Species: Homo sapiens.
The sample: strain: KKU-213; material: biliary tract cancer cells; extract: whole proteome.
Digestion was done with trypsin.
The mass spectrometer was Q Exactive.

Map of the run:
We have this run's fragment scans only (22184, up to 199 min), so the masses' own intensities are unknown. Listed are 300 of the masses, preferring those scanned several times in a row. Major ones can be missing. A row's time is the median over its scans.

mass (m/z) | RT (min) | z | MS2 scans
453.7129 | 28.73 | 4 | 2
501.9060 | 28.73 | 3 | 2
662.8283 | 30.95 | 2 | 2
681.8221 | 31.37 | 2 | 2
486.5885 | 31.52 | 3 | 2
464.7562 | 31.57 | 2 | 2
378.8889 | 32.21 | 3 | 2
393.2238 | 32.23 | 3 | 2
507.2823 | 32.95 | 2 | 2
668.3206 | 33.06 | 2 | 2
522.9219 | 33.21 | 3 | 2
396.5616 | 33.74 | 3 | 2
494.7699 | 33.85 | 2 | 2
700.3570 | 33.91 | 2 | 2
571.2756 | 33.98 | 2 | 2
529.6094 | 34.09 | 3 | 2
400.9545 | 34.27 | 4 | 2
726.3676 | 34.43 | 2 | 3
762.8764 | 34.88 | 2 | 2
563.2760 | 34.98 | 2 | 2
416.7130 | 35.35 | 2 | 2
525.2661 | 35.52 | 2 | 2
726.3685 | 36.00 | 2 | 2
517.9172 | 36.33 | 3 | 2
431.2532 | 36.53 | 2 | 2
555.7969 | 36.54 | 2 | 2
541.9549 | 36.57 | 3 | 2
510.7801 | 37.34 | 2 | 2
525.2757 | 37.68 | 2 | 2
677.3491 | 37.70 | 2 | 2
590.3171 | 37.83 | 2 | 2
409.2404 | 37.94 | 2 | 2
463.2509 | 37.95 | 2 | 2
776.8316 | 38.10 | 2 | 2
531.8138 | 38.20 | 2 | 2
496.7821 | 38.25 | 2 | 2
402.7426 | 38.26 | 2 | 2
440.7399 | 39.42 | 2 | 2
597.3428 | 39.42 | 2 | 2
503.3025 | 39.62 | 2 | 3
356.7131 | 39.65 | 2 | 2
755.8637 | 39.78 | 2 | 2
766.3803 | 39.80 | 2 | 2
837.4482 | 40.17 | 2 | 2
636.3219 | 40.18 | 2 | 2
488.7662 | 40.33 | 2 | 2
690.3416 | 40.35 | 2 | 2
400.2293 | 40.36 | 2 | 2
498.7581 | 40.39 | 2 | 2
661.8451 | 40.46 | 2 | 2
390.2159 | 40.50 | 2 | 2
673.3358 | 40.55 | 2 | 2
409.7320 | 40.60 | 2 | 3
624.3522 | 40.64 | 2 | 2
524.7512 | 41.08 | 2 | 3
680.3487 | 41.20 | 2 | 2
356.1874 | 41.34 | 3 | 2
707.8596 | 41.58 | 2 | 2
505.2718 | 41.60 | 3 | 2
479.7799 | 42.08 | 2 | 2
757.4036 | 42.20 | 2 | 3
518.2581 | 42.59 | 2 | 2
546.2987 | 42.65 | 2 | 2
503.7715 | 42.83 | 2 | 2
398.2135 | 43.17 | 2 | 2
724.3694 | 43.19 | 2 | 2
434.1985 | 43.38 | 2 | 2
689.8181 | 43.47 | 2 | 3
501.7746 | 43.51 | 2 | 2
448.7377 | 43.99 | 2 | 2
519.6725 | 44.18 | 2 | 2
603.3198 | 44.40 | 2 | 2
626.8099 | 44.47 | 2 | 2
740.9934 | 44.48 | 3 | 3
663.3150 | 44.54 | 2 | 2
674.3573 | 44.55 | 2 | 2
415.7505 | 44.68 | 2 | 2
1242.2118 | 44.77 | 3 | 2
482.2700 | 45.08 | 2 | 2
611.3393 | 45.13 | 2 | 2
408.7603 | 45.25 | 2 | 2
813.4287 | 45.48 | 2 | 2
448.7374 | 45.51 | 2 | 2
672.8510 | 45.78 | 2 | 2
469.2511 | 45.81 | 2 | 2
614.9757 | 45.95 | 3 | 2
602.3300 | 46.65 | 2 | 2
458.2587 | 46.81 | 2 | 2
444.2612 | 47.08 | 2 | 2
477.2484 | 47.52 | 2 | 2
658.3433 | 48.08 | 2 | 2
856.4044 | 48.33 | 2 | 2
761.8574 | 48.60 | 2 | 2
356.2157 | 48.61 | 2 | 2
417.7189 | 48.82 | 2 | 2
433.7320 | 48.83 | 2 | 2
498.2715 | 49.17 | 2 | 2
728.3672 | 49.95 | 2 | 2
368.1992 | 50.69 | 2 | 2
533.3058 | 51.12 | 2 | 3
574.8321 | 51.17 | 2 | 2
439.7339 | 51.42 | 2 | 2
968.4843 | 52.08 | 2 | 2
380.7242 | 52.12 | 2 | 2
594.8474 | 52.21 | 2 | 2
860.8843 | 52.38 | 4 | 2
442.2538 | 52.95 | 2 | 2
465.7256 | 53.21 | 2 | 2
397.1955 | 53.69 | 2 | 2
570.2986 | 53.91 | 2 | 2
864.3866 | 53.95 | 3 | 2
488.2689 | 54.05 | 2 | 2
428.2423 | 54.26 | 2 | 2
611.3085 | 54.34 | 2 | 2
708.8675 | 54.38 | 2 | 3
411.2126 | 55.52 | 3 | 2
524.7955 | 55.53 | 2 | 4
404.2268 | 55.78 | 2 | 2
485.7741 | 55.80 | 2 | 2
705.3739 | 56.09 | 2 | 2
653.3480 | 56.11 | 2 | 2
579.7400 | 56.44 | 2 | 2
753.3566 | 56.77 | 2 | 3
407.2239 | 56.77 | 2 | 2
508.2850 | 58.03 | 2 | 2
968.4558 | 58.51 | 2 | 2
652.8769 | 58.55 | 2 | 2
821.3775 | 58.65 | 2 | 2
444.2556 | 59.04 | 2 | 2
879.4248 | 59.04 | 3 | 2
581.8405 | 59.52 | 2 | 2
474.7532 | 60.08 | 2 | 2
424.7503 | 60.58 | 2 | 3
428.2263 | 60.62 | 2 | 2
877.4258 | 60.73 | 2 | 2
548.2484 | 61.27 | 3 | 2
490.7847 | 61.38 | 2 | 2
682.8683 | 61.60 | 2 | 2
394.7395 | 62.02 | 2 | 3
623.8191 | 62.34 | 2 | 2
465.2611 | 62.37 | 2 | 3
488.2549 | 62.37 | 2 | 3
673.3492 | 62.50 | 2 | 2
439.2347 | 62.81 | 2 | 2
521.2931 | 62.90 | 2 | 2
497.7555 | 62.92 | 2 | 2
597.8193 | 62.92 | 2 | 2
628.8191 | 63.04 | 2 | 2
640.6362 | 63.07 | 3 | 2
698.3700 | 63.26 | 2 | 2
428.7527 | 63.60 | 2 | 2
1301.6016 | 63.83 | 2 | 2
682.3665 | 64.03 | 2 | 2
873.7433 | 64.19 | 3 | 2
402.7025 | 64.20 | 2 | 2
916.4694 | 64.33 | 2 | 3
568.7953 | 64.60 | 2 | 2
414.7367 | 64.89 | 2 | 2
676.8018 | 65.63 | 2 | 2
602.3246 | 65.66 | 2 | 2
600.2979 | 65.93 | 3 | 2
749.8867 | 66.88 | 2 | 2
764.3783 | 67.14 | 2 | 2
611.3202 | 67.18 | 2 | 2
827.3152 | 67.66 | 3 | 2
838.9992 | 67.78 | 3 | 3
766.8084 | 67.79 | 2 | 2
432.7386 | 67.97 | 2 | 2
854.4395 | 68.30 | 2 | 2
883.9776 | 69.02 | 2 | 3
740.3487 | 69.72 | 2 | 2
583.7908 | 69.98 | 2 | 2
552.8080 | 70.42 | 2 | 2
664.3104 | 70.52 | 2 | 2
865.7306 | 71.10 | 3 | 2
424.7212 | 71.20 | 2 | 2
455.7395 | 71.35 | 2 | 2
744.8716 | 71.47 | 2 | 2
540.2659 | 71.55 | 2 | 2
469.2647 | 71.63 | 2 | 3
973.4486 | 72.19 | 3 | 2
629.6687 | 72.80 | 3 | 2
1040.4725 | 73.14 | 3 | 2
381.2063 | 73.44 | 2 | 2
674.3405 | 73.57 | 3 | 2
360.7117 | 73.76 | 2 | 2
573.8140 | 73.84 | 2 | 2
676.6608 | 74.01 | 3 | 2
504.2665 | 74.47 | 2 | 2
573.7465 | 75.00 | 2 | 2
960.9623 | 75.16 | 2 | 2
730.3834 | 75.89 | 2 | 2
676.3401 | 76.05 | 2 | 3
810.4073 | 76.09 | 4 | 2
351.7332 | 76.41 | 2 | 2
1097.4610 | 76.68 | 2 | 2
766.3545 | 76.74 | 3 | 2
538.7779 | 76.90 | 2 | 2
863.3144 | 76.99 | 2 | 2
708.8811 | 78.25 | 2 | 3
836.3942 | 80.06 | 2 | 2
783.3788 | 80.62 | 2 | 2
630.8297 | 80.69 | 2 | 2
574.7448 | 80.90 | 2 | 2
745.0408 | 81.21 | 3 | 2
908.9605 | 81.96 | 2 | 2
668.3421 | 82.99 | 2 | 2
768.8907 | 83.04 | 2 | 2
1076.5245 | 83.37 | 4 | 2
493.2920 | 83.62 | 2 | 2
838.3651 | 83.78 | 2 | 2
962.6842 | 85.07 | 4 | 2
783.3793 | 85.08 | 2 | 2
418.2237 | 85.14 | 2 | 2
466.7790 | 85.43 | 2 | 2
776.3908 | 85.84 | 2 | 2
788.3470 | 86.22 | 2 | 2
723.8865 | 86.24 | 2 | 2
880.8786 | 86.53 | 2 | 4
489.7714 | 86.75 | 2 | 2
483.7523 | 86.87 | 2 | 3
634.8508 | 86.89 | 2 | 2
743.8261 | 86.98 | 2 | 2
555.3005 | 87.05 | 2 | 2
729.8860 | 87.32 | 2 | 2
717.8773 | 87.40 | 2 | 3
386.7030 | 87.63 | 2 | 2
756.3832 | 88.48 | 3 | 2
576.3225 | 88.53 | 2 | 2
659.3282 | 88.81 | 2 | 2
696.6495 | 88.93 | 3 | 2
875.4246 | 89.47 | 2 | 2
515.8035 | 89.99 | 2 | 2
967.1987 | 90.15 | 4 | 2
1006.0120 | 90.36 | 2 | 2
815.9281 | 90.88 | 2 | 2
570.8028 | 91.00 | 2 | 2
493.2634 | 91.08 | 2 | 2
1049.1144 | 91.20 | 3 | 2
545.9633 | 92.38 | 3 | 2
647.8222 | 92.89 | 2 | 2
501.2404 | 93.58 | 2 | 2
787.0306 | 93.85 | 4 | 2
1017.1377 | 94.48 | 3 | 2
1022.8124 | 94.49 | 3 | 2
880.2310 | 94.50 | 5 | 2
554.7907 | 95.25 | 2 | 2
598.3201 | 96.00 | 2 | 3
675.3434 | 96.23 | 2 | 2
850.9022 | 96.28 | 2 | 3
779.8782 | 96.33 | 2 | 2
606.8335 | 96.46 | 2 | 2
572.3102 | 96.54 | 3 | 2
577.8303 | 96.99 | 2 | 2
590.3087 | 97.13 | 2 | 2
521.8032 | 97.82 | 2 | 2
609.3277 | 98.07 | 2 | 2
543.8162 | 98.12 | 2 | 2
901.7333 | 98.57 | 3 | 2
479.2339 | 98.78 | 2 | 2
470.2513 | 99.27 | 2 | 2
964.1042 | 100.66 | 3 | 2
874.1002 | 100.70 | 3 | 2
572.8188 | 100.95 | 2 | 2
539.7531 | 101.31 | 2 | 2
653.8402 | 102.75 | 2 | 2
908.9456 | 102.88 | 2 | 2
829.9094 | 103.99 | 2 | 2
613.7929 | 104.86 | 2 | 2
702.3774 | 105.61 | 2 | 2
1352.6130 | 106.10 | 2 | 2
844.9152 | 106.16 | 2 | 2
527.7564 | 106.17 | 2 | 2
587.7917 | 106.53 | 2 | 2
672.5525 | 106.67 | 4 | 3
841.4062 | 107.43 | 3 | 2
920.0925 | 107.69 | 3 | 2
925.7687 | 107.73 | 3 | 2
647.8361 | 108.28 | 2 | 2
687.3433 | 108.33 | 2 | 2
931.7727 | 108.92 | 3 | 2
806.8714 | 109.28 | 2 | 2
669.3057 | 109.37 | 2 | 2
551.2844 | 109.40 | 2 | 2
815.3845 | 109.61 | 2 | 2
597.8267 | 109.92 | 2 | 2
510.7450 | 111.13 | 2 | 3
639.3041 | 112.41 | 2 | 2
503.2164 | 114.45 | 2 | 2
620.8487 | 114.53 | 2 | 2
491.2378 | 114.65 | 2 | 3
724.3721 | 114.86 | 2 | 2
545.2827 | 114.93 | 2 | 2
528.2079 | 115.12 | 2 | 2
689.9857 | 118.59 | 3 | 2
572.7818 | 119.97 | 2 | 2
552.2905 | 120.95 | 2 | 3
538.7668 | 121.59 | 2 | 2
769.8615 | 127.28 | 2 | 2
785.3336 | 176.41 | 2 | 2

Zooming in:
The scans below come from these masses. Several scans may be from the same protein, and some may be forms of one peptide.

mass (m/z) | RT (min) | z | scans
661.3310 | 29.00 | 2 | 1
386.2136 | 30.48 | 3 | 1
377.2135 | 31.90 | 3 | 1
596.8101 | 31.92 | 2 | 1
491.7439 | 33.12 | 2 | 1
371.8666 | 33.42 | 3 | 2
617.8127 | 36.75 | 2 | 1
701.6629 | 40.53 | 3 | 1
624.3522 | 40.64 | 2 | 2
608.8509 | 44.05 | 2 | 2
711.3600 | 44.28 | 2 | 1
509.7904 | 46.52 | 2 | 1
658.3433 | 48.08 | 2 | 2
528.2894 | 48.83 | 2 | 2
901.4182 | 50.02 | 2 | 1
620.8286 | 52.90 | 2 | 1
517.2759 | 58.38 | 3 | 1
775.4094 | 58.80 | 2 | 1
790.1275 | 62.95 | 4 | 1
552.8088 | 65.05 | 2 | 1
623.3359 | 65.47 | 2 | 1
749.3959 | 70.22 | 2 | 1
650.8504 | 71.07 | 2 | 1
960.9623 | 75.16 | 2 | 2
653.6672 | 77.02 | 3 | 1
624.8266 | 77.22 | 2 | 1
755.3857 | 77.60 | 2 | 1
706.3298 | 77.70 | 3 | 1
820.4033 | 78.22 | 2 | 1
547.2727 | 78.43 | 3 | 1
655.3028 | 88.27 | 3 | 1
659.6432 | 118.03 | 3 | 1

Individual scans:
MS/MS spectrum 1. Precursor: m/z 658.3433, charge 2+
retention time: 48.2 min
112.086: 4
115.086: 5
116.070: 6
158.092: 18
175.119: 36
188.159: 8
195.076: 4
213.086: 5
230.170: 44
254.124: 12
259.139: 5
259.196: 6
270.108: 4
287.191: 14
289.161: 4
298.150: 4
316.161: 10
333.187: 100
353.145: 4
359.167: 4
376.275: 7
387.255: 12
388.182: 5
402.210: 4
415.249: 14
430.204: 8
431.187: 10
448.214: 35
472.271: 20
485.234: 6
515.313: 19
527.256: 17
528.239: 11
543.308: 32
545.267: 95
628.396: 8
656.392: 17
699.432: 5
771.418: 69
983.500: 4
Assigned peaks: Imm-R-NH3 (112.09); y1-NH3 (158.09); y1 (175.12); DP internal (213.09); cleaved tag (230.17); y2-NH3 (259.14); a1 (259.20); PN(+0.98)G internal (270.11); b1 (287.19); y3-NH3 (316.16); y3 (333.19); a2 (387.26); b2 (415.25); y4-H2O (430.20); y4-NH3 (431.19); y4 (448.21); b3 (472.27); a4 (515.31); y5-H2O (527.26); y5-NH3 (528.24); b4 (543.31); y5 (545.27); a5 (628.40); b5 (656.39); b6 (771.42); b8 (983.50)
Sequence: (+229.16)-GQGALDPN(+0.98)GTR
Confidence: almost certain
Source protein: Chromobox protein homolog 8 (CBX8, Q9HC52)

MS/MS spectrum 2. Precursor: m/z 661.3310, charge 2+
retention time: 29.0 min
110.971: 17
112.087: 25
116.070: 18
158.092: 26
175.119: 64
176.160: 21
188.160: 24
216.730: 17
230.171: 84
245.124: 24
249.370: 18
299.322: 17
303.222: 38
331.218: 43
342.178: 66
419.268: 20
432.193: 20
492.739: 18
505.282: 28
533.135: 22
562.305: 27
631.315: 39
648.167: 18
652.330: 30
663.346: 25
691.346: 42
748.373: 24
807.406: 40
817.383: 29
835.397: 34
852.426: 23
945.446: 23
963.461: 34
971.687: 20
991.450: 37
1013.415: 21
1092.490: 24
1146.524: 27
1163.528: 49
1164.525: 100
Assigned peaks: Imm-R-NH3 (112.09); y1-NH3 (158.09); y1 (175.12); cleaved tag (230.17); y2-NH3 (245.12); a1 (303.22); b1 (331.22); y3-NH3 (342.18); b3 (505.28); b4 (562.31); y6 (631.32); precursor-H2O^2+ (652.33); b5 (691.35); b6 (748.37); a7 (807.41); y8 (817.38); b7 (835.40); b8-H2O (945.45); b8 (963.46); y10 (991.45)
Sequence: (+229.16)-TSSGEGSQPSR
Confidence: almost certain
Source protein: Ubiquilin-1 (UBQLN1, Q9UMX0)

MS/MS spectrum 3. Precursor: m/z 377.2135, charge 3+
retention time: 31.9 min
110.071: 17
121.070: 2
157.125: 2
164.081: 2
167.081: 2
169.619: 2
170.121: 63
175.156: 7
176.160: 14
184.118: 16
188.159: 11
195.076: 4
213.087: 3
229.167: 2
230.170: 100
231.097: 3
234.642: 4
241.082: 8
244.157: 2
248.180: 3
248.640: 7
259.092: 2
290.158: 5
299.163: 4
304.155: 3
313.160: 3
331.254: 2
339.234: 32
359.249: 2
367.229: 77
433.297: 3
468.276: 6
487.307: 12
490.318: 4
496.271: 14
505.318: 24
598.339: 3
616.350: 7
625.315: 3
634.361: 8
Assigned peaks: no ion series assigned
Sequence: none found

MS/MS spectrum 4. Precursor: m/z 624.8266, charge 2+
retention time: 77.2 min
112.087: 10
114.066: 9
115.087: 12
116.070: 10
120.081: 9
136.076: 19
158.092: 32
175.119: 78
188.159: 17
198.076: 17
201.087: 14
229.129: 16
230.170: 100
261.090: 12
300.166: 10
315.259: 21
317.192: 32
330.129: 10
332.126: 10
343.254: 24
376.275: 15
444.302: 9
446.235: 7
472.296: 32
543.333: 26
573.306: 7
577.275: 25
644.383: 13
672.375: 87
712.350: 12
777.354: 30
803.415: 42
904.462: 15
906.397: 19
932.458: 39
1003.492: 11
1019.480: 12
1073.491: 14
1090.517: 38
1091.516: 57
Assigned peaks: Imm-R-NH3 (112.09); y1-NH3 (158.09); y1 (175.12); EA internal (201.09); y2-NH3 (229.13); cleaved tag (230.17); EM internal (261.09); y3-NH3 (300.17); a1 (315.26); y3 (317.19); EAE internal (330.13); AEM internal (332.13); b1 (343.25); a2 (444.30); y4 (446.24); b2 (472.30); b3 (543.33); y5 (577.28); a4 (644.38); b4 (672.38); y7 (777.35); b5 (803.42); a6 (904.46); y8 (906.40); b6 (932.46); b7 (1003.49)
Sequence: (+229.16)-LEAEMEAAR
Confidence: almost certain
Source protein: Paraspeckle component 1 (PSPC1, Q8WXF1)

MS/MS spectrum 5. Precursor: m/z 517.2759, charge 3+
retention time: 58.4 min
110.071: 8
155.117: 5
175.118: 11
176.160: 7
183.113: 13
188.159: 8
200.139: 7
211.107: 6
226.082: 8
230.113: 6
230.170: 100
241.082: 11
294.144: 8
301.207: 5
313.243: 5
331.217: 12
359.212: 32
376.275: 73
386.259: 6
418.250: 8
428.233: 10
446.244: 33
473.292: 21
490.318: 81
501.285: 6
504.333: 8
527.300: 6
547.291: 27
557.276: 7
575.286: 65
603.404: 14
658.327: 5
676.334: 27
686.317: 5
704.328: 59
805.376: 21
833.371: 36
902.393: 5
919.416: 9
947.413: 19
Assigned peaks: cleaved tag (230.17); a1 (331.22); b1 (359.21); y1 (376.28); a2 (418.25); b2-H2O (428.23); b2 (446.24); y2-NH3 (473.29); y2 (490.32); a3 (547.29); b3-H2O (557.28); b3 (575.29); y3 (603.40); a4 (676.33); b4-H2O (686.32); b4 (704.33); a5 (805.38); b5 (833.37); a6 (919.42); b6 (947.41)
Sequence: (+229.16)-ESEEENLNK(+229.16)
Confidence: almost certain
Source protein: Double-stranded RNA-binding protein Staufen homolog 1 (STAU1, O95793)

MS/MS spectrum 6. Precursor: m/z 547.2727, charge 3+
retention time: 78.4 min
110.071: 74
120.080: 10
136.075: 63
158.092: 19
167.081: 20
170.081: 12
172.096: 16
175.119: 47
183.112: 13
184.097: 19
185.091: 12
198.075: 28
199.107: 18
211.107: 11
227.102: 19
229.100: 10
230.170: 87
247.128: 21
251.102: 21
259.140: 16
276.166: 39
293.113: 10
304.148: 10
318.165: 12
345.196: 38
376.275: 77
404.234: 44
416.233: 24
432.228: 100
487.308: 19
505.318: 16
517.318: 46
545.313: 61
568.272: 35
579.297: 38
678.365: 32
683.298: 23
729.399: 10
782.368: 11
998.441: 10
Assigned peaks: Imm-Y (136.08); y1-NH3 (158.09); PS-H2O internal (167.08); y1 (175.12); PS internal (185.09); cleaved tag (230.17); y2-NH3 (259.14); y2 (276.17); YE internal (293.11); b1 (345.20); a2 (404.23); b2 (432.23); a3 (517.32); b3 (545.31); y4 (568.27); y5 (683.30); b5 (729.40); y6 (782.37); y8 (998.44)
Sequence: (+229.16)-DSIPSEVDYETR
Confidence: almost certain
Source protein: Ubiquitin carboxyl-terminal hydrolase 24 (USP24, Q9UPU5)

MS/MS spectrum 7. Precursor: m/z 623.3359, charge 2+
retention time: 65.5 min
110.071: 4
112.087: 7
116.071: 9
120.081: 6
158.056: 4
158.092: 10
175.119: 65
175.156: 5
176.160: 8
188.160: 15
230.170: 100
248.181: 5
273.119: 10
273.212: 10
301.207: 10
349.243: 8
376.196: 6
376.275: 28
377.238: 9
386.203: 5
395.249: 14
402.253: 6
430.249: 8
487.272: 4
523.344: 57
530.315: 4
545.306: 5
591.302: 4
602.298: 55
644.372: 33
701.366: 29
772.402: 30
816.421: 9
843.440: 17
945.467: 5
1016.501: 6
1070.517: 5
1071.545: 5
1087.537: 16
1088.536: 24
Assigned peaks: Imm-R-NH3 (112.09); y1-NH3 (158.09); y1 (175.12); cleaved tag (230.17); y2-NH3 (273.12); a1 (273.21); b1 (301.21); y3-NH3 (386.20); a2 (402.25); b2 (430.25); b3 (487.27); y5 (545.31); b4 (602.30); y6 (644.37); b5 (701.37); b6 (772.40); y8 (816.42); b7 (843.44); y9 (945.47); b9 (1071.55)
Sequence: (+229.16)-AEGDVAALN(+0.98)R
Confidence: almost certain
Source protein: Tropomyosin alpha-4 chain (TPM4, P67936)

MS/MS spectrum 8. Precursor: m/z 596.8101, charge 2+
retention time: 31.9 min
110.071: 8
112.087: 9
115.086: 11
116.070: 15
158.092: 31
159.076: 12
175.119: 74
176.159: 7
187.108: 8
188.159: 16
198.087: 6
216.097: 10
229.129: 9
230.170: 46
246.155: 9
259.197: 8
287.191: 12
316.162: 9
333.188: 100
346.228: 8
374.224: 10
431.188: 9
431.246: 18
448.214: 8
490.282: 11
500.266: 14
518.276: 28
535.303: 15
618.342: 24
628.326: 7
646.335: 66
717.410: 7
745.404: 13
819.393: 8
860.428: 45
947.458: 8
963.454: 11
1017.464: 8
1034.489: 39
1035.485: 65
Assigned peaks: Imm-R-NH3 (112.09); y1-NH3 (158.09); SA internal (159.08); y1 (175.12); SQ-H2O internal (198.09); SQ internal (216.10); y2-NH3 (229.13); cleaved tag (230.17); y2 (246.16); a1 (259.20); b1 (287.19); y3-NH3 (316.16); y3 (333.19); a2 (346.23); b2 (374.22); y4-NH3 (431.19); b3 (431.25); y4 (448.21); a4 (490.28); b4-H2O (500.27); b4 (518.28); a5 (618.34); b5-H2O (628.33); b5 (646.34); a6 (717.41); b6 (745.40); y8 (819.39); b7 (860.43); b8 (947.46)
Sequence: (+229.16)-GSGSQVDSAR
Confidence: almost certain
Source protein: 26S proteasome non-ATPase regulatory subunit 2 (PSMD2, Q13200)

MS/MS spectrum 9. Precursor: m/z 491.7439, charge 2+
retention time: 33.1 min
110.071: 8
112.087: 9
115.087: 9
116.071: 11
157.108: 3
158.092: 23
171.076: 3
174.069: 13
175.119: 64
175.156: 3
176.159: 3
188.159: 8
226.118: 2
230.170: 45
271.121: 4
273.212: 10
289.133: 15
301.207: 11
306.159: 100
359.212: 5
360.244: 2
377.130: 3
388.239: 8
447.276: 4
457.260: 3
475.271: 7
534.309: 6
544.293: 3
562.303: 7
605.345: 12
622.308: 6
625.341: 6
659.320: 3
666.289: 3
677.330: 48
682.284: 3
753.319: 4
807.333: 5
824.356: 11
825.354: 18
Assigned peaks: Imm-R-NH3 (112.09); y1-H2O (157.11); y1-NH3 (158.09); y1 (175.12); cleaved tag (230.17); a1 (273.21); y2-NH3 (289.13); b1 (301.21); y2 (306.16); a2 (360.24); SSSD internal (377.13); b2 (388.24); a3 (447.28); b3-H2O (457.26); b3 (475.27); a4 (534.31); b4-H2O (544.29); b4 (562.30); b5-H2O (659.32); b5 (677.33); y6 (682.28)
Sequence: (+229.16)-ASSSDMR
Confidence: almost certain
Source protein: Utrophin (UTRN, P46939)

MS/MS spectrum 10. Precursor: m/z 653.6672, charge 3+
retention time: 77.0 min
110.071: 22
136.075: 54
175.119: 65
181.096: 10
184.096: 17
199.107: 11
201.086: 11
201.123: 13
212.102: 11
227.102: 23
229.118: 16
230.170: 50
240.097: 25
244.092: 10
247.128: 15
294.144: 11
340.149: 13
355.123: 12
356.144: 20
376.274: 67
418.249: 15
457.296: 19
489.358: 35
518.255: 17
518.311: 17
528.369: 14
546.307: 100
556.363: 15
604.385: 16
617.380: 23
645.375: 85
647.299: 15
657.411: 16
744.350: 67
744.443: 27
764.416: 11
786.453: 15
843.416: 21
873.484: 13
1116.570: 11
Assigned peaks: y1 (175.12); PE-CO internal (199.11); VE-CO internal (201.12); PE internal (227.10); VE internal (229.12); cleaved tag (230.17); QD internal (244.09); PEE internal (356.14); b2 (418.25); y4 (518.26); a3 (518.31); b3 (546.31); a4 (617.38); b4 (645.38); y5 (647.30); y6 (744.35); b5 (744.44); y7 (843.42); b6 (873.48); b8 (1116.57)
Sequence: (+229.16)-TSQVVEQDVPEEVDR
Confidence: almost certain
Source protein: Zinc fingers and homeoboxes protein 2 (ZHX2, Q9Y6X8)

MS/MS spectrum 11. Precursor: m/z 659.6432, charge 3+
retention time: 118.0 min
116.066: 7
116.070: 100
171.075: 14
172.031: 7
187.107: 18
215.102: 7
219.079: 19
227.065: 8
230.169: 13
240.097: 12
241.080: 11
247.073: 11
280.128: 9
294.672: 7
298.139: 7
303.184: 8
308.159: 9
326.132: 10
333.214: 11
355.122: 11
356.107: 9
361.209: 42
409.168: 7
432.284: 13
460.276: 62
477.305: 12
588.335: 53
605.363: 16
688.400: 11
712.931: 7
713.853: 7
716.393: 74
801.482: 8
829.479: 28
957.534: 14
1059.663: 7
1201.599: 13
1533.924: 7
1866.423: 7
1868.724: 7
Assigned peaks: y1 (116.07); y2 (187.11); DV internal (215.10); DM-CO internal (219.08); cleaved tag (230.17); DM internal (247.07); a1 (333.21); b1 (361.21); a2 (432.28); b2 (460.28); b3 (588.34); a4 (688.40); b4 (716.39); a5 (801.48); b5 (829.48); b6 (957.53); b8 (1201.60)
Sequence: (+229.16)-MVQQLQEDVDMEDAP
Confidence: almost certain
Source protein: Probable ribosome biogenesis protein RLP24 (RSL24D1, Q9UHA3)

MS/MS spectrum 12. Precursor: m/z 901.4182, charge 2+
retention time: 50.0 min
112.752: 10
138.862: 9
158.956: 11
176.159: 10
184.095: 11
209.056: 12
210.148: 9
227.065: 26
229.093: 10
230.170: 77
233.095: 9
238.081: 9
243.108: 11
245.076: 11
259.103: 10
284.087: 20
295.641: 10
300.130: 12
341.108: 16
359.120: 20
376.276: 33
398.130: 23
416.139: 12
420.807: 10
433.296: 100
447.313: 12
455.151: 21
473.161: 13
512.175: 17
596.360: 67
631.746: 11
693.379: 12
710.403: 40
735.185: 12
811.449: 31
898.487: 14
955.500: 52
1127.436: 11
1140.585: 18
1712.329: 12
Assigned peaks: cleaved tag (230.17); y1 (376.28); y2 (433.30); y3 (596.36); y4-NH3 (693.38); y4 (710.40); y5 (811.45)
Sequence: (+229.16)-WNVT(+79.97)T(+79.97)TNYGK(+229.16)
Confidence: about even
Source protein: E3 ubiquitin-protein ligase RNF123 (RNF123, Q5XPI4), if the peptide is right

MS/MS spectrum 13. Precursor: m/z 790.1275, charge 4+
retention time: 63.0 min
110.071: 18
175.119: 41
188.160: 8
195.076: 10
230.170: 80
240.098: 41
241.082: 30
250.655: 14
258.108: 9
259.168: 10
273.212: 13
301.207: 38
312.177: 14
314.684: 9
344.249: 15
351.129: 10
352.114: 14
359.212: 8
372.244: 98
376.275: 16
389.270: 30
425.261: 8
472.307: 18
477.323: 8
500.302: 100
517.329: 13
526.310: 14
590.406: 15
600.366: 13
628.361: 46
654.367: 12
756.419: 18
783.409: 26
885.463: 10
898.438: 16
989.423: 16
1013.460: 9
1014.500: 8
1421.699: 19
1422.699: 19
Assigned peaks: Imm-H (110.07); y1 (175.12); cleaved tag (230.17); QE-H2O internal (240.10); QE internal (258.11); a1 (273.21); b1 (301.21); y2 (312.18); a2 (344.25); b2 (372.24); y3 (425.26); a3 (472.31); b3 (500.30); y4 (526.31); a4 (600.37); b4 (628.36); y5 (654.37); b5 (756.42); y6 (783.41); b6 (885.46); y7 (898.44); y8 (1013.46); b7 (1014.50)
Sequence: (+229.16)-AAQQQEEQEEK(+229.16)EEEDDEQTLHR
Confidence: almost certain
Source protein: Immunoglobulin-binding protein 1 (IGBP1, P78318)

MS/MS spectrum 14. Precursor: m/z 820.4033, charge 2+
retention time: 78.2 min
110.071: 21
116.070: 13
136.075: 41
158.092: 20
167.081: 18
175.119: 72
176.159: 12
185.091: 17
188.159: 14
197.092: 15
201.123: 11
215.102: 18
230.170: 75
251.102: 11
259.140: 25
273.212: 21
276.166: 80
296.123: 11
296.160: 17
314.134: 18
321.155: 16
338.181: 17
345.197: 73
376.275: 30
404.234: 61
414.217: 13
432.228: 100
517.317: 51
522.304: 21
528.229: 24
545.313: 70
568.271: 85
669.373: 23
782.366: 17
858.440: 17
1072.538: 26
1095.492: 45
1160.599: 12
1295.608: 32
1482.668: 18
Same neutral mass as scan 6, at another charge and at about the same time. Shared peaks include that scan's b1, b2, b3, y1, y2, y4 and y6.
Assigned peaks: Imm-Y (136.08); y1-NH3 (158.09); PS-H2O internal (167.08); y1 (175.12); PS internal (185.09); SI internal (201.12); VD internal (215.10); cleaved tag (230.17); y2-NH3 (259.14); y2 (276.17); PSE-H2O internal (296.12); PSE internal (314.13); b1 (345.20); a2 (404.23); b2-H2O (414.22); b2 (432.23); a3 (517.32); PSEVD internal (528.23); b3 (545.31); y4 (568.27); y6 (782.37); b6 (858.44); b8 (1072.54); y9 (1095.49); y11 (1295.61)
Sequence: (+229.16)-DSIPSEVDYETR
Confidence: almost certain
Source protein: Ubiquitin carboxyl-terminal hydrolase 24 (USP24, Q9UPU5)

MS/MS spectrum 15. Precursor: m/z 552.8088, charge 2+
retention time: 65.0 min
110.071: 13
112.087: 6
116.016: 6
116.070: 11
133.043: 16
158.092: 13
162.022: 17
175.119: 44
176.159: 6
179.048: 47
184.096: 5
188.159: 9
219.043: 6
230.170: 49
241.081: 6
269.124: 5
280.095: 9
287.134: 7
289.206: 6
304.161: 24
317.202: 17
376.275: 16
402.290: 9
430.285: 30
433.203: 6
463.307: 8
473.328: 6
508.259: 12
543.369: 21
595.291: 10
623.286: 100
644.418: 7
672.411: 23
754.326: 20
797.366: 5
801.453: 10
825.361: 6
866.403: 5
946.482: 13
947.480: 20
Assigned peaks: Imm-R-NH3 (112.09); y1-NH3 (158.09); y1 (175.12); cleaved tag (230.17); y2-NH3 (287.13); a1 (289.21); y2 (304.16); b1 (317.20); a2 (402.29); b2 (430.29); y3 (433.20); b3 (543.37); a4 (644.42); b4 (672.41); b5 (801.45)
Sequence: (+229.16)-SLLEEER
Confidence: almost certain
Source protein: Envoplakin (EVPL, Q92817) (or a close relative)

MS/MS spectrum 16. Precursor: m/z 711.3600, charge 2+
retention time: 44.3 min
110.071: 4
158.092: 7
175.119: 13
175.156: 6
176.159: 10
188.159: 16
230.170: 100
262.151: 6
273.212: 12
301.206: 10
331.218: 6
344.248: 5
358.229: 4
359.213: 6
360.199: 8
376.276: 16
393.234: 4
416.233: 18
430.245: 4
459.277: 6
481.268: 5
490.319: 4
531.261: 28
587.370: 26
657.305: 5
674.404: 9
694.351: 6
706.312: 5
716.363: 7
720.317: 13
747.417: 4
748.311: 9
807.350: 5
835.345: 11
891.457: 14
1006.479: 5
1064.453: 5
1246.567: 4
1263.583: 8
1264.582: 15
Assigned peaks: cleaved tag (230.17); a1 (273.21); b1 (301.21); y1 (376.28); b2 (416.23); y2 (490.32); b3 (531.26); y3 (587.37); y4 (674.40); a5 (720.32); b5 (748.31); a6 (807.35); b6 (835.35); y6 (891.46); y7 (1006.48)
Sequence: (+229.16)-ADDGC(+57.02)SPNK(+229.16)
Confidence: almost certain
Source protein: Ly6/PLAUR domain-containing protein 3 (LYPD3, O95274)

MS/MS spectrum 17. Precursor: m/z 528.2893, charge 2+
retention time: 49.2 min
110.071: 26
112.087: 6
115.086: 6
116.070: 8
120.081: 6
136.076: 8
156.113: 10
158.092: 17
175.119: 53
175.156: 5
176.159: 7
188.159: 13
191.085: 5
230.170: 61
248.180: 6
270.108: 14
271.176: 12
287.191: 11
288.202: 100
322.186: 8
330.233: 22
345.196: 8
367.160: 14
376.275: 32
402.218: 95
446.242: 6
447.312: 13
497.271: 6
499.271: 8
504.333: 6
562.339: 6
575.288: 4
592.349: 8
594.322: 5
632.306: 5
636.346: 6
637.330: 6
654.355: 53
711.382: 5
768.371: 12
Assigned peaks: Imm-R-NH3 (112.09); y1-NH3 (158.09); y1 (175.12); cleaved tag (230.17); PGD internal (270.11); y2-NH3 (271.18); b1 (287.19); y2 (288.20); DPPG internal (367.16); b2 (402.22); b3 (499.27); y6-H2O (636.35); y6-NH3 (637.33); y6 (654.36); b6 (768.37)
Sequence: (+229.16)-GDPPGDLR
Confidence: almost certain
Source protein: Acyl-coenzyme A thioesterase 8 (ACOT8, O14734)

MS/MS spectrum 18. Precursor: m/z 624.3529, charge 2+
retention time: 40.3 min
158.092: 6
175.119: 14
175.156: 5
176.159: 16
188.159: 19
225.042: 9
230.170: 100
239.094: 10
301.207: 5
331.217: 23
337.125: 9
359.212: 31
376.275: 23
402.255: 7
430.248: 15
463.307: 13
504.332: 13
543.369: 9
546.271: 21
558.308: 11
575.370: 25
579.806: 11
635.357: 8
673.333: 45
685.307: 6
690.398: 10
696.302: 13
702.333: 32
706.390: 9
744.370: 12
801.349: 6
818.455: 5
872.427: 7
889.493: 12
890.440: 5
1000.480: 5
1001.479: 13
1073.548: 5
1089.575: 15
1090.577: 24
Assigned peaks: cleaved tag (230.17); a1 (331.22); b1 (359.21); y1 (376.28); a2 (402.26); b2 (430.25); y2 (504.33); b3 (558.31); y3 (575.37); b4 (673.33); y4 (690.40); b5 (744.37); y5 (818.46); b6 (872.43); y6 (889.49)
Sequence: (+229.16)-EAQDAQK(+229.16)
Confidence: almost certain
Source protein: Programmed cell death protein 2-like (PDCD2L, Q9BRP1)

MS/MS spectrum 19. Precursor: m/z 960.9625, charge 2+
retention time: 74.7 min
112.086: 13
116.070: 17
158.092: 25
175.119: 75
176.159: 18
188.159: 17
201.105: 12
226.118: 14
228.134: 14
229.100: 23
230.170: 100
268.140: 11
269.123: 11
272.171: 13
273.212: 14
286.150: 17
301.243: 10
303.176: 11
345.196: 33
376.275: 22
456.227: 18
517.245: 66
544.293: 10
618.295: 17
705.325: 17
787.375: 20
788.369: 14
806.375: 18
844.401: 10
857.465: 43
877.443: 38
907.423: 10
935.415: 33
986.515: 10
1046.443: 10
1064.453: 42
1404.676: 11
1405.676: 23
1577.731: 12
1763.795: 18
Assigned peaks: Imm-R-NH3 (112.09); y1-NH3 (158.09); y1 (175.12); PM-CO internal (201.11); LN internal (228.13); PM internal (229.10); cleaved tag (230.17); y2-NH3 (286.15); y2 (303.18); b1 (345.20); PMLN internal (456.23); b3 (517.25); b4 (618.30); b5 (705.33); b6 (806.38); y7 (857.47); a7 (907.42); b7 (935.42); y8 (986.52); b8-H2O (1046.44); b8 (1064.45); y12 (1404.68)
Sequence: (+229.16)-N(+0.98)GDTSTEEPMLNVQR
Confidence: almost certain
Source protein: Small ribosomal subunit protein mS34 (MRPS34, P82930)

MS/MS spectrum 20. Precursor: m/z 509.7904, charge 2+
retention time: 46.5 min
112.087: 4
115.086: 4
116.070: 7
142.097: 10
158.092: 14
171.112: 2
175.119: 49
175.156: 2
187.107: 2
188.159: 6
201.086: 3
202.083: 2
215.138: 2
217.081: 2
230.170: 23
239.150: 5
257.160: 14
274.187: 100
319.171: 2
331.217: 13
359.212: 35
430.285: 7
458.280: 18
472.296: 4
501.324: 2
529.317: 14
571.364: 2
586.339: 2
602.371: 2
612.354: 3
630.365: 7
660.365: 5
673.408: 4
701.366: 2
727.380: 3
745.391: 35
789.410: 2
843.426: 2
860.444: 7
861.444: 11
Assigned peaks: Imm-R-NH3 (112.09); y1-NH3 (158.09); VA internal (171.11); y1 (175.12); TD internal (217.08); cleaved tag (230.17); y2-NH3 (257.16); y2 (274.19); a1 (331.22); b1 (359.21); a2 (430.29); b2 (458.28); a3 (501.32); b3 (529.32); a4 (602.37); b4-H2O (612.35); b4 (630.37); y6 (660.37); b5-H2O (727.38); b5 (745.39)
Sequence: (+229.16)-EVATDVR
Confidence: almost certain
Source protein: Cold shock domain-containing protein E1 (CSDE1, O75534)

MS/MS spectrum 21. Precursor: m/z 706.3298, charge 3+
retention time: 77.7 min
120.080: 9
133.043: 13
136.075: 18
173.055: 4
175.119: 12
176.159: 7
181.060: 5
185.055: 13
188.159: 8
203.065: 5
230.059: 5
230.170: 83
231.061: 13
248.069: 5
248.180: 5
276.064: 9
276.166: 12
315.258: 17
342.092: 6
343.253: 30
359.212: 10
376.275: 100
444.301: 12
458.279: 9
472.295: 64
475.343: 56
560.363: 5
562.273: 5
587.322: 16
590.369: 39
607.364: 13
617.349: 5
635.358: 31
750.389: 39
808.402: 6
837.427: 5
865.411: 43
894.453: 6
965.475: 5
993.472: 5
Assigned peaks: Imm-C(cam) (133.04); Imm-Y (136.08); DG internal (173.06); N(+0.98)D-CO internal (203.07); SC(+57.02)-H2O internal (230.06); cleaved tag (230.17); N(+0.98)D internal (231.06); SC(+57.02) internal (248.07); C(+57.02)D internal (276.06); a1 (315.26); b1 (343.25); y1 (376.28); a2 (444.30); b2 (472.30); y2 (475.34); y3 (590.37); a3 (607.36); b3-H2O (617.35); b3 (635.36); b4 (750.39); y5 (837.43); b5 (865.41); y6 (894.45); a6 (965.48); b6 (993.47)
Sequence: (+229.16)-IEYN(+0.98)DQN(+0.98)DGSC(+57.02)DVK(+229.16)
Confidence: highly likely
Source protein: Filamin-B (FLNB, O75369)

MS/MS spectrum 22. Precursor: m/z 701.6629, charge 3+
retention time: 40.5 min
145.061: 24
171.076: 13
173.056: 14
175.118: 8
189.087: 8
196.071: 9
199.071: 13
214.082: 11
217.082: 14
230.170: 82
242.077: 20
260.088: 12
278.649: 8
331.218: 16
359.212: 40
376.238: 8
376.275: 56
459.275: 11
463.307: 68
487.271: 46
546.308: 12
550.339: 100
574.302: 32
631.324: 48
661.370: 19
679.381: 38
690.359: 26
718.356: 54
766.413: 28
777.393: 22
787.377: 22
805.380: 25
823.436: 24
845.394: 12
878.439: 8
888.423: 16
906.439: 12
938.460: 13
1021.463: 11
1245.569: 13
Assigned peaks: SG internal (145.06); ST-H2O internal (171.08); N(+0.98)G internal (173.06); ST internal (189.09); TN(+0.98)-H2O internal (199.07); TN(+0.98) internal (217.08); cleaved tag (230.17); N(+0.98)GS-H2O internal (242.08); N(+0.98)GS internal (260.09); a1 (331.22); b1 (359.21); y1 (376.28); a2 (459.28); y2 (463.31); b2 (487.27); a3 (546.31); y3 (550.34); b3 (574.30); b4 (631.32); y4-H2O (661.37); y4 (679.38); a5 (690.36); b5 (718.36); y5 (766.41); a6 (777.39); b6-H2O (787.38); b6 (805.38); y6 (823.44); a7 (878.44); b7-H2O (888.42); b7 (906.44); y7 (938.46); b8 (1021.46)
Sequence: (+229.16)-EQSGSSTN(+0.98)GSN(+0.98)GSESSK(+229.16)
Confidence: almost certain
Source protein: Transcription factor Sp1 (SP1, P08047)

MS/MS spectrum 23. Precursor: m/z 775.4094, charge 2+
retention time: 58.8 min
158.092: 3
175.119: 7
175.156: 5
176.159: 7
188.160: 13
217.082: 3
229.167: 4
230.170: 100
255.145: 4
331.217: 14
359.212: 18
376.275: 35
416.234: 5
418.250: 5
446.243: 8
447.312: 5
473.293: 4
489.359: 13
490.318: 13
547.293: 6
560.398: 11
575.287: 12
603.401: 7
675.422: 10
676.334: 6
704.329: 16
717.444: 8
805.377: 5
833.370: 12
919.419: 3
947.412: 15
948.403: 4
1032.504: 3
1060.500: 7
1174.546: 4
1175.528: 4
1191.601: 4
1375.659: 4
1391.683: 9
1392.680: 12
Same neutral mass as scan 5, at another charge and at about the same time. Recurring here: that scan's b2, b3, b4, b5, b6, y1, y2 and y3.
Assigned peaks: SE internal (217.08); cleaved tag (230.17); a1 (331.22); b1 (359.21); y1 (376.28); a2 (418.25); b2 (446.24); y2-NH3 (473.29); y2 (490.32); a3 (547.29); b3 (575.29); y3 (603.40); a4 (676.33); b4 (704.33); y4 (717.44); a5 (805.38); b5 (833.37); a6 (919.42); b6 (947.41); a7 (1032.50); b7 (1060.50); b8 (1174.55); y8 (1191.60)
Sequence: (+229.16)-ESEEENLNK(+229.16)
Confidence: almost certain
Source protein: Double-stranded RNA-binding protein Staufen homolog 1 (STAU1, O95793)

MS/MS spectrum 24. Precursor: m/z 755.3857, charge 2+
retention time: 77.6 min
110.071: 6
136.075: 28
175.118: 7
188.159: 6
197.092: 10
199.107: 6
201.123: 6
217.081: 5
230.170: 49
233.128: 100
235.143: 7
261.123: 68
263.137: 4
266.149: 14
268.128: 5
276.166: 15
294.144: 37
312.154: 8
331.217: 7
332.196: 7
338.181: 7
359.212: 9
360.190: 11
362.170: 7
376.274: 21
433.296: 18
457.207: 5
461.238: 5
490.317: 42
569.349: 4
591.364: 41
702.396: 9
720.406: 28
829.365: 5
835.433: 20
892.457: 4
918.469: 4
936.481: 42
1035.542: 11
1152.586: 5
Assigned peaks: Imm-Y (136.08); b2-H2O (197.09); TP internal (199.11); VT internal (201.12); TD internal (217.08); cleaved tag (230.17); PY-CO internal (233.13); YV-CO internal (235.14); PY internal (261.12); YV internal (263.14); b3-H2O (294.14); b3 (312.15); PYV internal (360.19); TPY internal (362.17); y1 (376.27); y2 (433.30); b4-H2O (457.21); TPYV internal (461.24); y3 (490.32); y4 (591.36); y5-H2O (702.40); y5 (720.41); y6 (835.43); y7-H2O (918.47); y7 (936.48); y8 (1035.54)
Sequence: (+42.01)-ATPYVTDETGGK(+229.16)
Confidence: almost certain
Source protein: Isoform 2 of Partner of Y14 and mago (PYM1, Q9BRP8-2)

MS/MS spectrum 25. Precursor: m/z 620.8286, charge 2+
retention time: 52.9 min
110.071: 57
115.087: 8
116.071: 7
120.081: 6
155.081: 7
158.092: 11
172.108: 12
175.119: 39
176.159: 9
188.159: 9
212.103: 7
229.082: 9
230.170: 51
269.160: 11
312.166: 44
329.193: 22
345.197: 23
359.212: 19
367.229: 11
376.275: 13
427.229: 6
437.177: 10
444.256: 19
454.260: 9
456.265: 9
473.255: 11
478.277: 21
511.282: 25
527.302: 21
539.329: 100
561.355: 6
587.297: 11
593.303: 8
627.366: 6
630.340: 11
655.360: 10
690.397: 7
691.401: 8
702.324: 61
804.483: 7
Assigned peaks: PG internal (155.08); y1-NH3 (158.09); y1 (175.12); cleaved tag (230.17); y3-NH3 (312.17); y3 (329.19); b1 (345.20); b2 (473.26); y5 (539.33); b3 (587.30); b4 (702.32)
Sequence: (+229.16)-N(+0.98)QNDPLPGR
Confidence: highly likely
Source protein: Cold shock domain-containing protein E1 (CSDE1, O75534)

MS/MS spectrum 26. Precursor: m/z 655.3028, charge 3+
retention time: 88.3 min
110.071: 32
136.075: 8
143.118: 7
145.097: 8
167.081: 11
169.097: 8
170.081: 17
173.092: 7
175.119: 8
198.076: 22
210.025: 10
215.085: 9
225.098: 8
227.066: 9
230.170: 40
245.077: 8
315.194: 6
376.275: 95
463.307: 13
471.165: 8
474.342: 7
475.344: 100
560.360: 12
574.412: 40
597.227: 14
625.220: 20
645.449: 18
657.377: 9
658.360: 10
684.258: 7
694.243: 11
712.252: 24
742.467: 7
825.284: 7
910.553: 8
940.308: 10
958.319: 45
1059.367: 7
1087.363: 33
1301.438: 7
Assigned peaks: Imm-H (110.07); TA-CO internal (145.10); TA internal (173.09); HS internal (225.10); b2-H2O (227.07); cleaved tag (230.17); b2 (245.08); y1 (376.28); DHSM internal (471.17); y2 (475.34); y3 (574.41); a5 (597.23); b5 (625.22); y4 (645.45); a6 (684.26); b6-H2O (694.24); b6 (712.25); b7-H2O (825.28); b8-H2O (940.31); b8 (958.32); a9 (1059.37); b9 (1087.36); b11-H2O (1301.44)
Sequence: (+42.01)-SDQDHSMDEMTAVVK(+229.16)
Confidence: almost certain
Source protein: Transcription factor Sp1 (SP1, P08047)

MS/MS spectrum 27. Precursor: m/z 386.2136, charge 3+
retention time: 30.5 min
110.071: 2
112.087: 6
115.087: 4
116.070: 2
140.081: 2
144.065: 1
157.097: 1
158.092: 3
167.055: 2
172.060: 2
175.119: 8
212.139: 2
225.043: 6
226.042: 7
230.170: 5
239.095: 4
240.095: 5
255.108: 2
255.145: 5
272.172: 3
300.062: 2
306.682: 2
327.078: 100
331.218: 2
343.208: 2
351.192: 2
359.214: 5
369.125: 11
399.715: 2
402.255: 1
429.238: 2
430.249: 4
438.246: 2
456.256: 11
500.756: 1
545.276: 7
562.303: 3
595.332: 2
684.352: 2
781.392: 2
Assigned peaks: Imm-R-NH3 (112.09); y1-NH3 (158.09); y1 (175.12); cleaved tag (230.17); y2-NH3 (255.15); y2 (272.17); y5^2+ (306.68); a1 (331.22); b4^2+ (351.19); b1 (359.21); b5^2+ (399.72); a2 (402.26); b2 (430.25); y4-H2O (438.25); y4 (456.26); b3 (545.28); y5-NH3 (595.33); b4-NH3 (684.35)
Sequence: (+229.16)-EADRPSPR
Confidence: almost certain
Source protein: Tyrosine-protein kinase STYK1 (STYK1, Q6J9G0)

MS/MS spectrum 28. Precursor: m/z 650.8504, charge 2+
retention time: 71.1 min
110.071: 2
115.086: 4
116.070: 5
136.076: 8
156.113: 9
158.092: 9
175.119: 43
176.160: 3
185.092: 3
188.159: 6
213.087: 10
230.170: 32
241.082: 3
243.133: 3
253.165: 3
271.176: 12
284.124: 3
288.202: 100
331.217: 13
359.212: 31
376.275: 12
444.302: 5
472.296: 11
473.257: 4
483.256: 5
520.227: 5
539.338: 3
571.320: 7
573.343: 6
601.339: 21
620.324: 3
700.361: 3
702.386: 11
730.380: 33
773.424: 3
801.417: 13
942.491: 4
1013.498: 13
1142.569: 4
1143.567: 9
Assigned peaks: y1-NH3 (158.09); y1 (175.12); PD-CO internal (185.09); PD internal (213.09); cleaved tag (230.17); IE internal (243.13); y2-NH3 (271.18); APD internal (284.12); y2 (288.20); a1 (331.22); b1 (359.21); a2 (444.30); b2 (472.30); y4-NH3 (483.26); y5 (571.32); a3 (573.34); b3 (601.34); y6 (700.36); a4 (702.39); b4 (730.38); a5 (773.42); b5 (801.42); y8 (942.49); b7 (1013.50)
Sequence: (+229.16)-EIEEAPDIR
Confidence: almost certain
Source protein: RNA polymerase II subunit A C-terminal domain phosphatase (CTDP1, Q9Y5B0)

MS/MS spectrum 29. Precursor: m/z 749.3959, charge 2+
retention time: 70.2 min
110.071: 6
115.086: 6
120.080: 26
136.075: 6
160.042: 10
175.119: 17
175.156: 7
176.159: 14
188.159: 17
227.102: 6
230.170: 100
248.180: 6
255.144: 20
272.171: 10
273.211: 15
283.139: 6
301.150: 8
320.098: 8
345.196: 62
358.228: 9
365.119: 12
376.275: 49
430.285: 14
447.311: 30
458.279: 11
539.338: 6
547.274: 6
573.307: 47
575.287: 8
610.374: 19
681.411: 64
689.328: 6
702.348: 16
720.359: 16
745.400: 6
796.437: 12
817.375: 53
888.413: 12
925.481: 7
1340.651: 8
Assigned peaks: Imm-Y (136.08); cleaved tag (230.17); b1 (345.20); y1 (376.28); a2 (430.29); y2 (447.31); b2 (458.28); b3 (573.31); y3 (610.37); y4 (681.41); b4 (702.35); y5 (796.44); b5 (817.38); b6 (888.41); y6 (925.48)
Sequence: (+229.16)-DIDEN(+0.98)AYAK(+229.16)
Confidence: almost certain
Source protein: 26S proteasome non-ATPase regulatory subunit 2 (PSMD2, Q13200)

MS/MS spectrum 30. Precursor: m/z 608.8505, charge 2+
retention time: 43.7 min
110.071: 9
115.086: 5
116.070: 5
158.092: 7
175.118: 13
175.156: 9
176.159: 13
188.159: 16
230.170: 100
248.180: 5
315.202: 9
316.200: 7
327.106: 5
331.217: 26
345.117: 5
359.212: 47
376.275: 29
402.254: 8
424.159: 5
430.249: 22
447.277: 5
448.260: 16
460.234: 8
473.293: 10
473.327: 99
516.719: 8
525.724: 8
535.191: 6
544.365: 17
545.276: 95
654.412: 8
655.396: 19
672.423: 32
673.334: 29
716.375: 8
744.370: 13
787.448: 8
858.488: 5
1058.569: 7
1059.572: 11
Assigned peaks: no ion series assigned
Sequence: no peptide assigned

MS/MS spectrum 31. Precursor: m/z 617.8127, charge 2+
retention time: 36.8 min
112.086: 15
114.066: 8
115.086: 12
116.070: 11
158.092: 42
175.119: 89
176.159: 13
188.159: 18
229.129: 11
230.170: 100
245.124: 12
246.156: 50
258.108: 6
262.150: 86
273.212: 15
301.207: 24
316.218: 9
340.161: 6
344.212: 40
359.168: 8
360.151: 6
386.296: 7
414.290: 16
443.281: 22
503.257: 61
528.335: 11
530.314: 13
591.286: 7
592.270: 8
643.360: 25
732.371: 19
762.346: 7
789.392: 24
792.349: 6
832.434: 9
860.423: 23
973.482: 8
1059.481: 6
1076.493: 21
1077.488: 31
Assigned peaks: Imm-R-NH3 (112.09); y1-NH3 (158.09); y1 (175.12); y2-NH3 (229.13); cleaved tag (230.17); y2 (246.16); GAE internal (258.11); a1 (316.22); b1 (344.21); b2 (443.28); y5 (503.26); b3 (530.31); b5 (732.37); b6 (789.39); y8 (792.35); a7 (832.43); b7 (860.42)
Sequence: (+229.16)-NVSSDGAEAR
Confidence: almost certain
Source protein: Splicing regulator ARVCF (ARVCF, O00192)

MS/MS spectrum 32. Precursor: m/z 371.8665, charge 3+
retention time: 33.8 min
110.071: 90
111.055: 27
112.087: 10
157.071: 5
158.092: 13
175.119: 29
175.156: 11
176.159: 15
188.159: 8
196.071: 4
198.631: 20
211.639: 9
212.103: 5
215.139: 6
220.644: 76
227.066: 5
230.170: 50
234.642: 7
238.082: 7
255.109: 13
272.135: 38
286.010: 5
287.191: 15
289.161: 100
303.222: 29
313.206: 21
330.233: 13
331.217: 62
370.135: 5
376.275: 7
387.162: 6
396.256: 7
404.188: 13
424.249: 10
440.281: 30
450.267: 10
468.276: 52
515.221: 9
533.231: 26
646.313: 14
Assigned peaks: Imm-H (110.07); Imm-R-NH3 (112.09); y1-NH3 (158.09); y1 (175.12); cleaved tag (230.17); b2^2+ (234.64); y2-NH3 (272.14); y2 (289.16); a1 (303.22); b1 (331.22); y3-NH3 (387.16); y3 (404.19); a2 (440.28); b2-H2O (450.27); b2 (468.28); y4-H2O (515.22); y4 (533.23); y5 (646.31)
Sequence: (+229.16)-THLEN(+0.98)NR
Confidence: almost certain
Source protein: 26S proteasome non-ATPase regulatory subunit 2 (PSMD2, Q13200)

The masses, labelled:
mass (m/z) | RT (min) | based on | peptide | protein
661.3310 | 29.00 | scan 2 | (+229.16)-TSSGEGSQPSR | UBQLN1
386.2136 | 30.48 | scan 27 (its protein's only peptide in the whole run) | (+229.16)-EADRPSPR | STYK1 (rests on one peptide)
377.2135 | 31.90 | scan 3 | not assigned | -
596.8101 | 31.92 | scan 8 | (+229.16)-GSGSQVDSAR | PSMD2
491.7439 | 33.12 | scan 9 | (+229.16)-ASSSDMR | UTRN
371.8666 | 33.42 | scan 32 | (+229.16)-THLEN(+0.98)NR | PSMD2
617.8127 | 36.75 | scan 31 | (+229.16)-NVSSDGAEAR | ARVCF
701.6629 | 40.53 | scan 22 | (+229.16)-EQSGSSTN(+0.98)GSN(+0.98)GSESSK(+229.16) | SP1
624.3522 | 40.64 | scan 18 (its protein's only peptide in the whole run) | (+229.16)-EAQDAQK(+229.16) | PDCD2L (rests on one peptide)
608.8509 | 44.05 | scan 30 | not assigned | -
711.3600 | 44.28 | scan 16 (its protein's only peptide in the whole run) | (+229.16)-ADDGC(+57.02)SPNK(+229.16) | LYPD3 (rests on one peptide)
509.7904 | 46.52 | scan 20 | (+229.16)-EVATDVR | CSDE1
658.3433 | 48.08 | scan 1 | (+229.16)-GQGALDPN(+0.98)GTR | CBX8
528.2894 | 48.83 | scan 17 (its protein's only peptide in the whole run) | (+229.16)-GDPPGDLR | ACOT8 (rests on one peptide)
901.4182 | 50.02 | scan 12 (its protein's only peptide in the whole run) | (+229.16)-WNVT(+79.97)T(+79.97)TNYGK(+229.16) (uncertain) | RNF123, if the peptide is right (rests on one peptide)
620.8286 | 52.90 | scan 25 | (+229.16)-N(+0.98)QNDPLPGR | CSDE1
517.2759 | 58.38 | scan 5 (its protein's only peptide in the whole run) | (+229.16)-ESEEENLNK(+229.16) | STAU1 (rests on one peptide)
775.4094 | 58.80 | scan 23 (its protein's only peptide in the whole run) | (+229.16)-ESEEENLNK(+229.16) | STAU1 (rests on one peptide)
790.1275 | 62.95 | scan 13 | (+229.16)-AAQQQEEQEEK(+229.16)EEEDDEQTLHR | IGBP1
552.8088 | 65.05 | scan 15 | (+229.16)-SLLEEER | EVPL (or a close relative)
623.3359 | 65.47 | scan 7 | (+229.16)-AEGDVAALN(+0.98)R | TPM4
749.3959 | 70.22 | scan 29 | (+229.16)-DIDEN(+0.98)AYAK(+229.16) | PSMD2
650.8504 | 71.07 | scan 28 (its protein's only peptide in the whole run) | (+229.16)-EIEEAPDIR | CTDP1 (rests on one peptide)
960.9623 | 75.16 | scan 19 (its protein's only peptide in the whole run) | (+229.16)-N(+0.98)GDTSTEEPMLNVQR | MRPS34 (rests on one peptide)
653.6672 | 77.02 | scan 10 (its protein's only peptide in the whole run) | (+229.16)-TSQVVEQDVPEEVDR | ZHX2 (rests on one peptide)
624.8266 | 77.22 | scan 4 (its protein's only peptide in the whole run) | (+229.16)-LEAEMEAAR | PSPC1 (rests on one peptide)
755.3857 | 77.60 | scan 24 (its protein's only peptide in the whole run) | (+42.01)-ATPYVTDETGGK(+229.16) | PYM1 (rests on one peptide)
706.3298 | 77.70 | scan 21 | (+229.16)-IEYN(+0.98)DQN(+0.98)DGSC(+57.02)DVK(+229.16) | FLNB
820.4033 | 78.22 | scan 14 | (+229.16)-DSIPSEVDYETR | USP24
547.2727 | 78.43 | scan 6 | (+229.16)-DSIPSEVDYETR | USP24
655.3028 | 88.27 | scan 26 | (+42.01)-SDQDHSMDEMTAVVK(+229.16) | SP1
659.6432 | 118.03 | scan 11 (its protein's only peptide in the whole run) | (+229.16)-MVQQLQEDVDMEDAP | RSL24D1 (rests on one peptide)

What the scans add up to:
- Scans 8, 29 and 32: 3 peptides of 26S proteasome non-ATPase regulatory subunit 2 (PSMD2, Q13200). These scans cover residues 220-228, 351-357 and 360-369 of its 908 residues.
- Scans 20 and 25: 2 peptides of Cold shock domain-containing protein E1 (CSDE1, O75534). These scans cover residues 240-246 and 278-286 of its 798 residues.
- Scans 22 and 26: 2 peptides of Transcription factor Sp1 (SP1, P08047). These scans cover residues 2-16 and 122-138 of its 785 residues.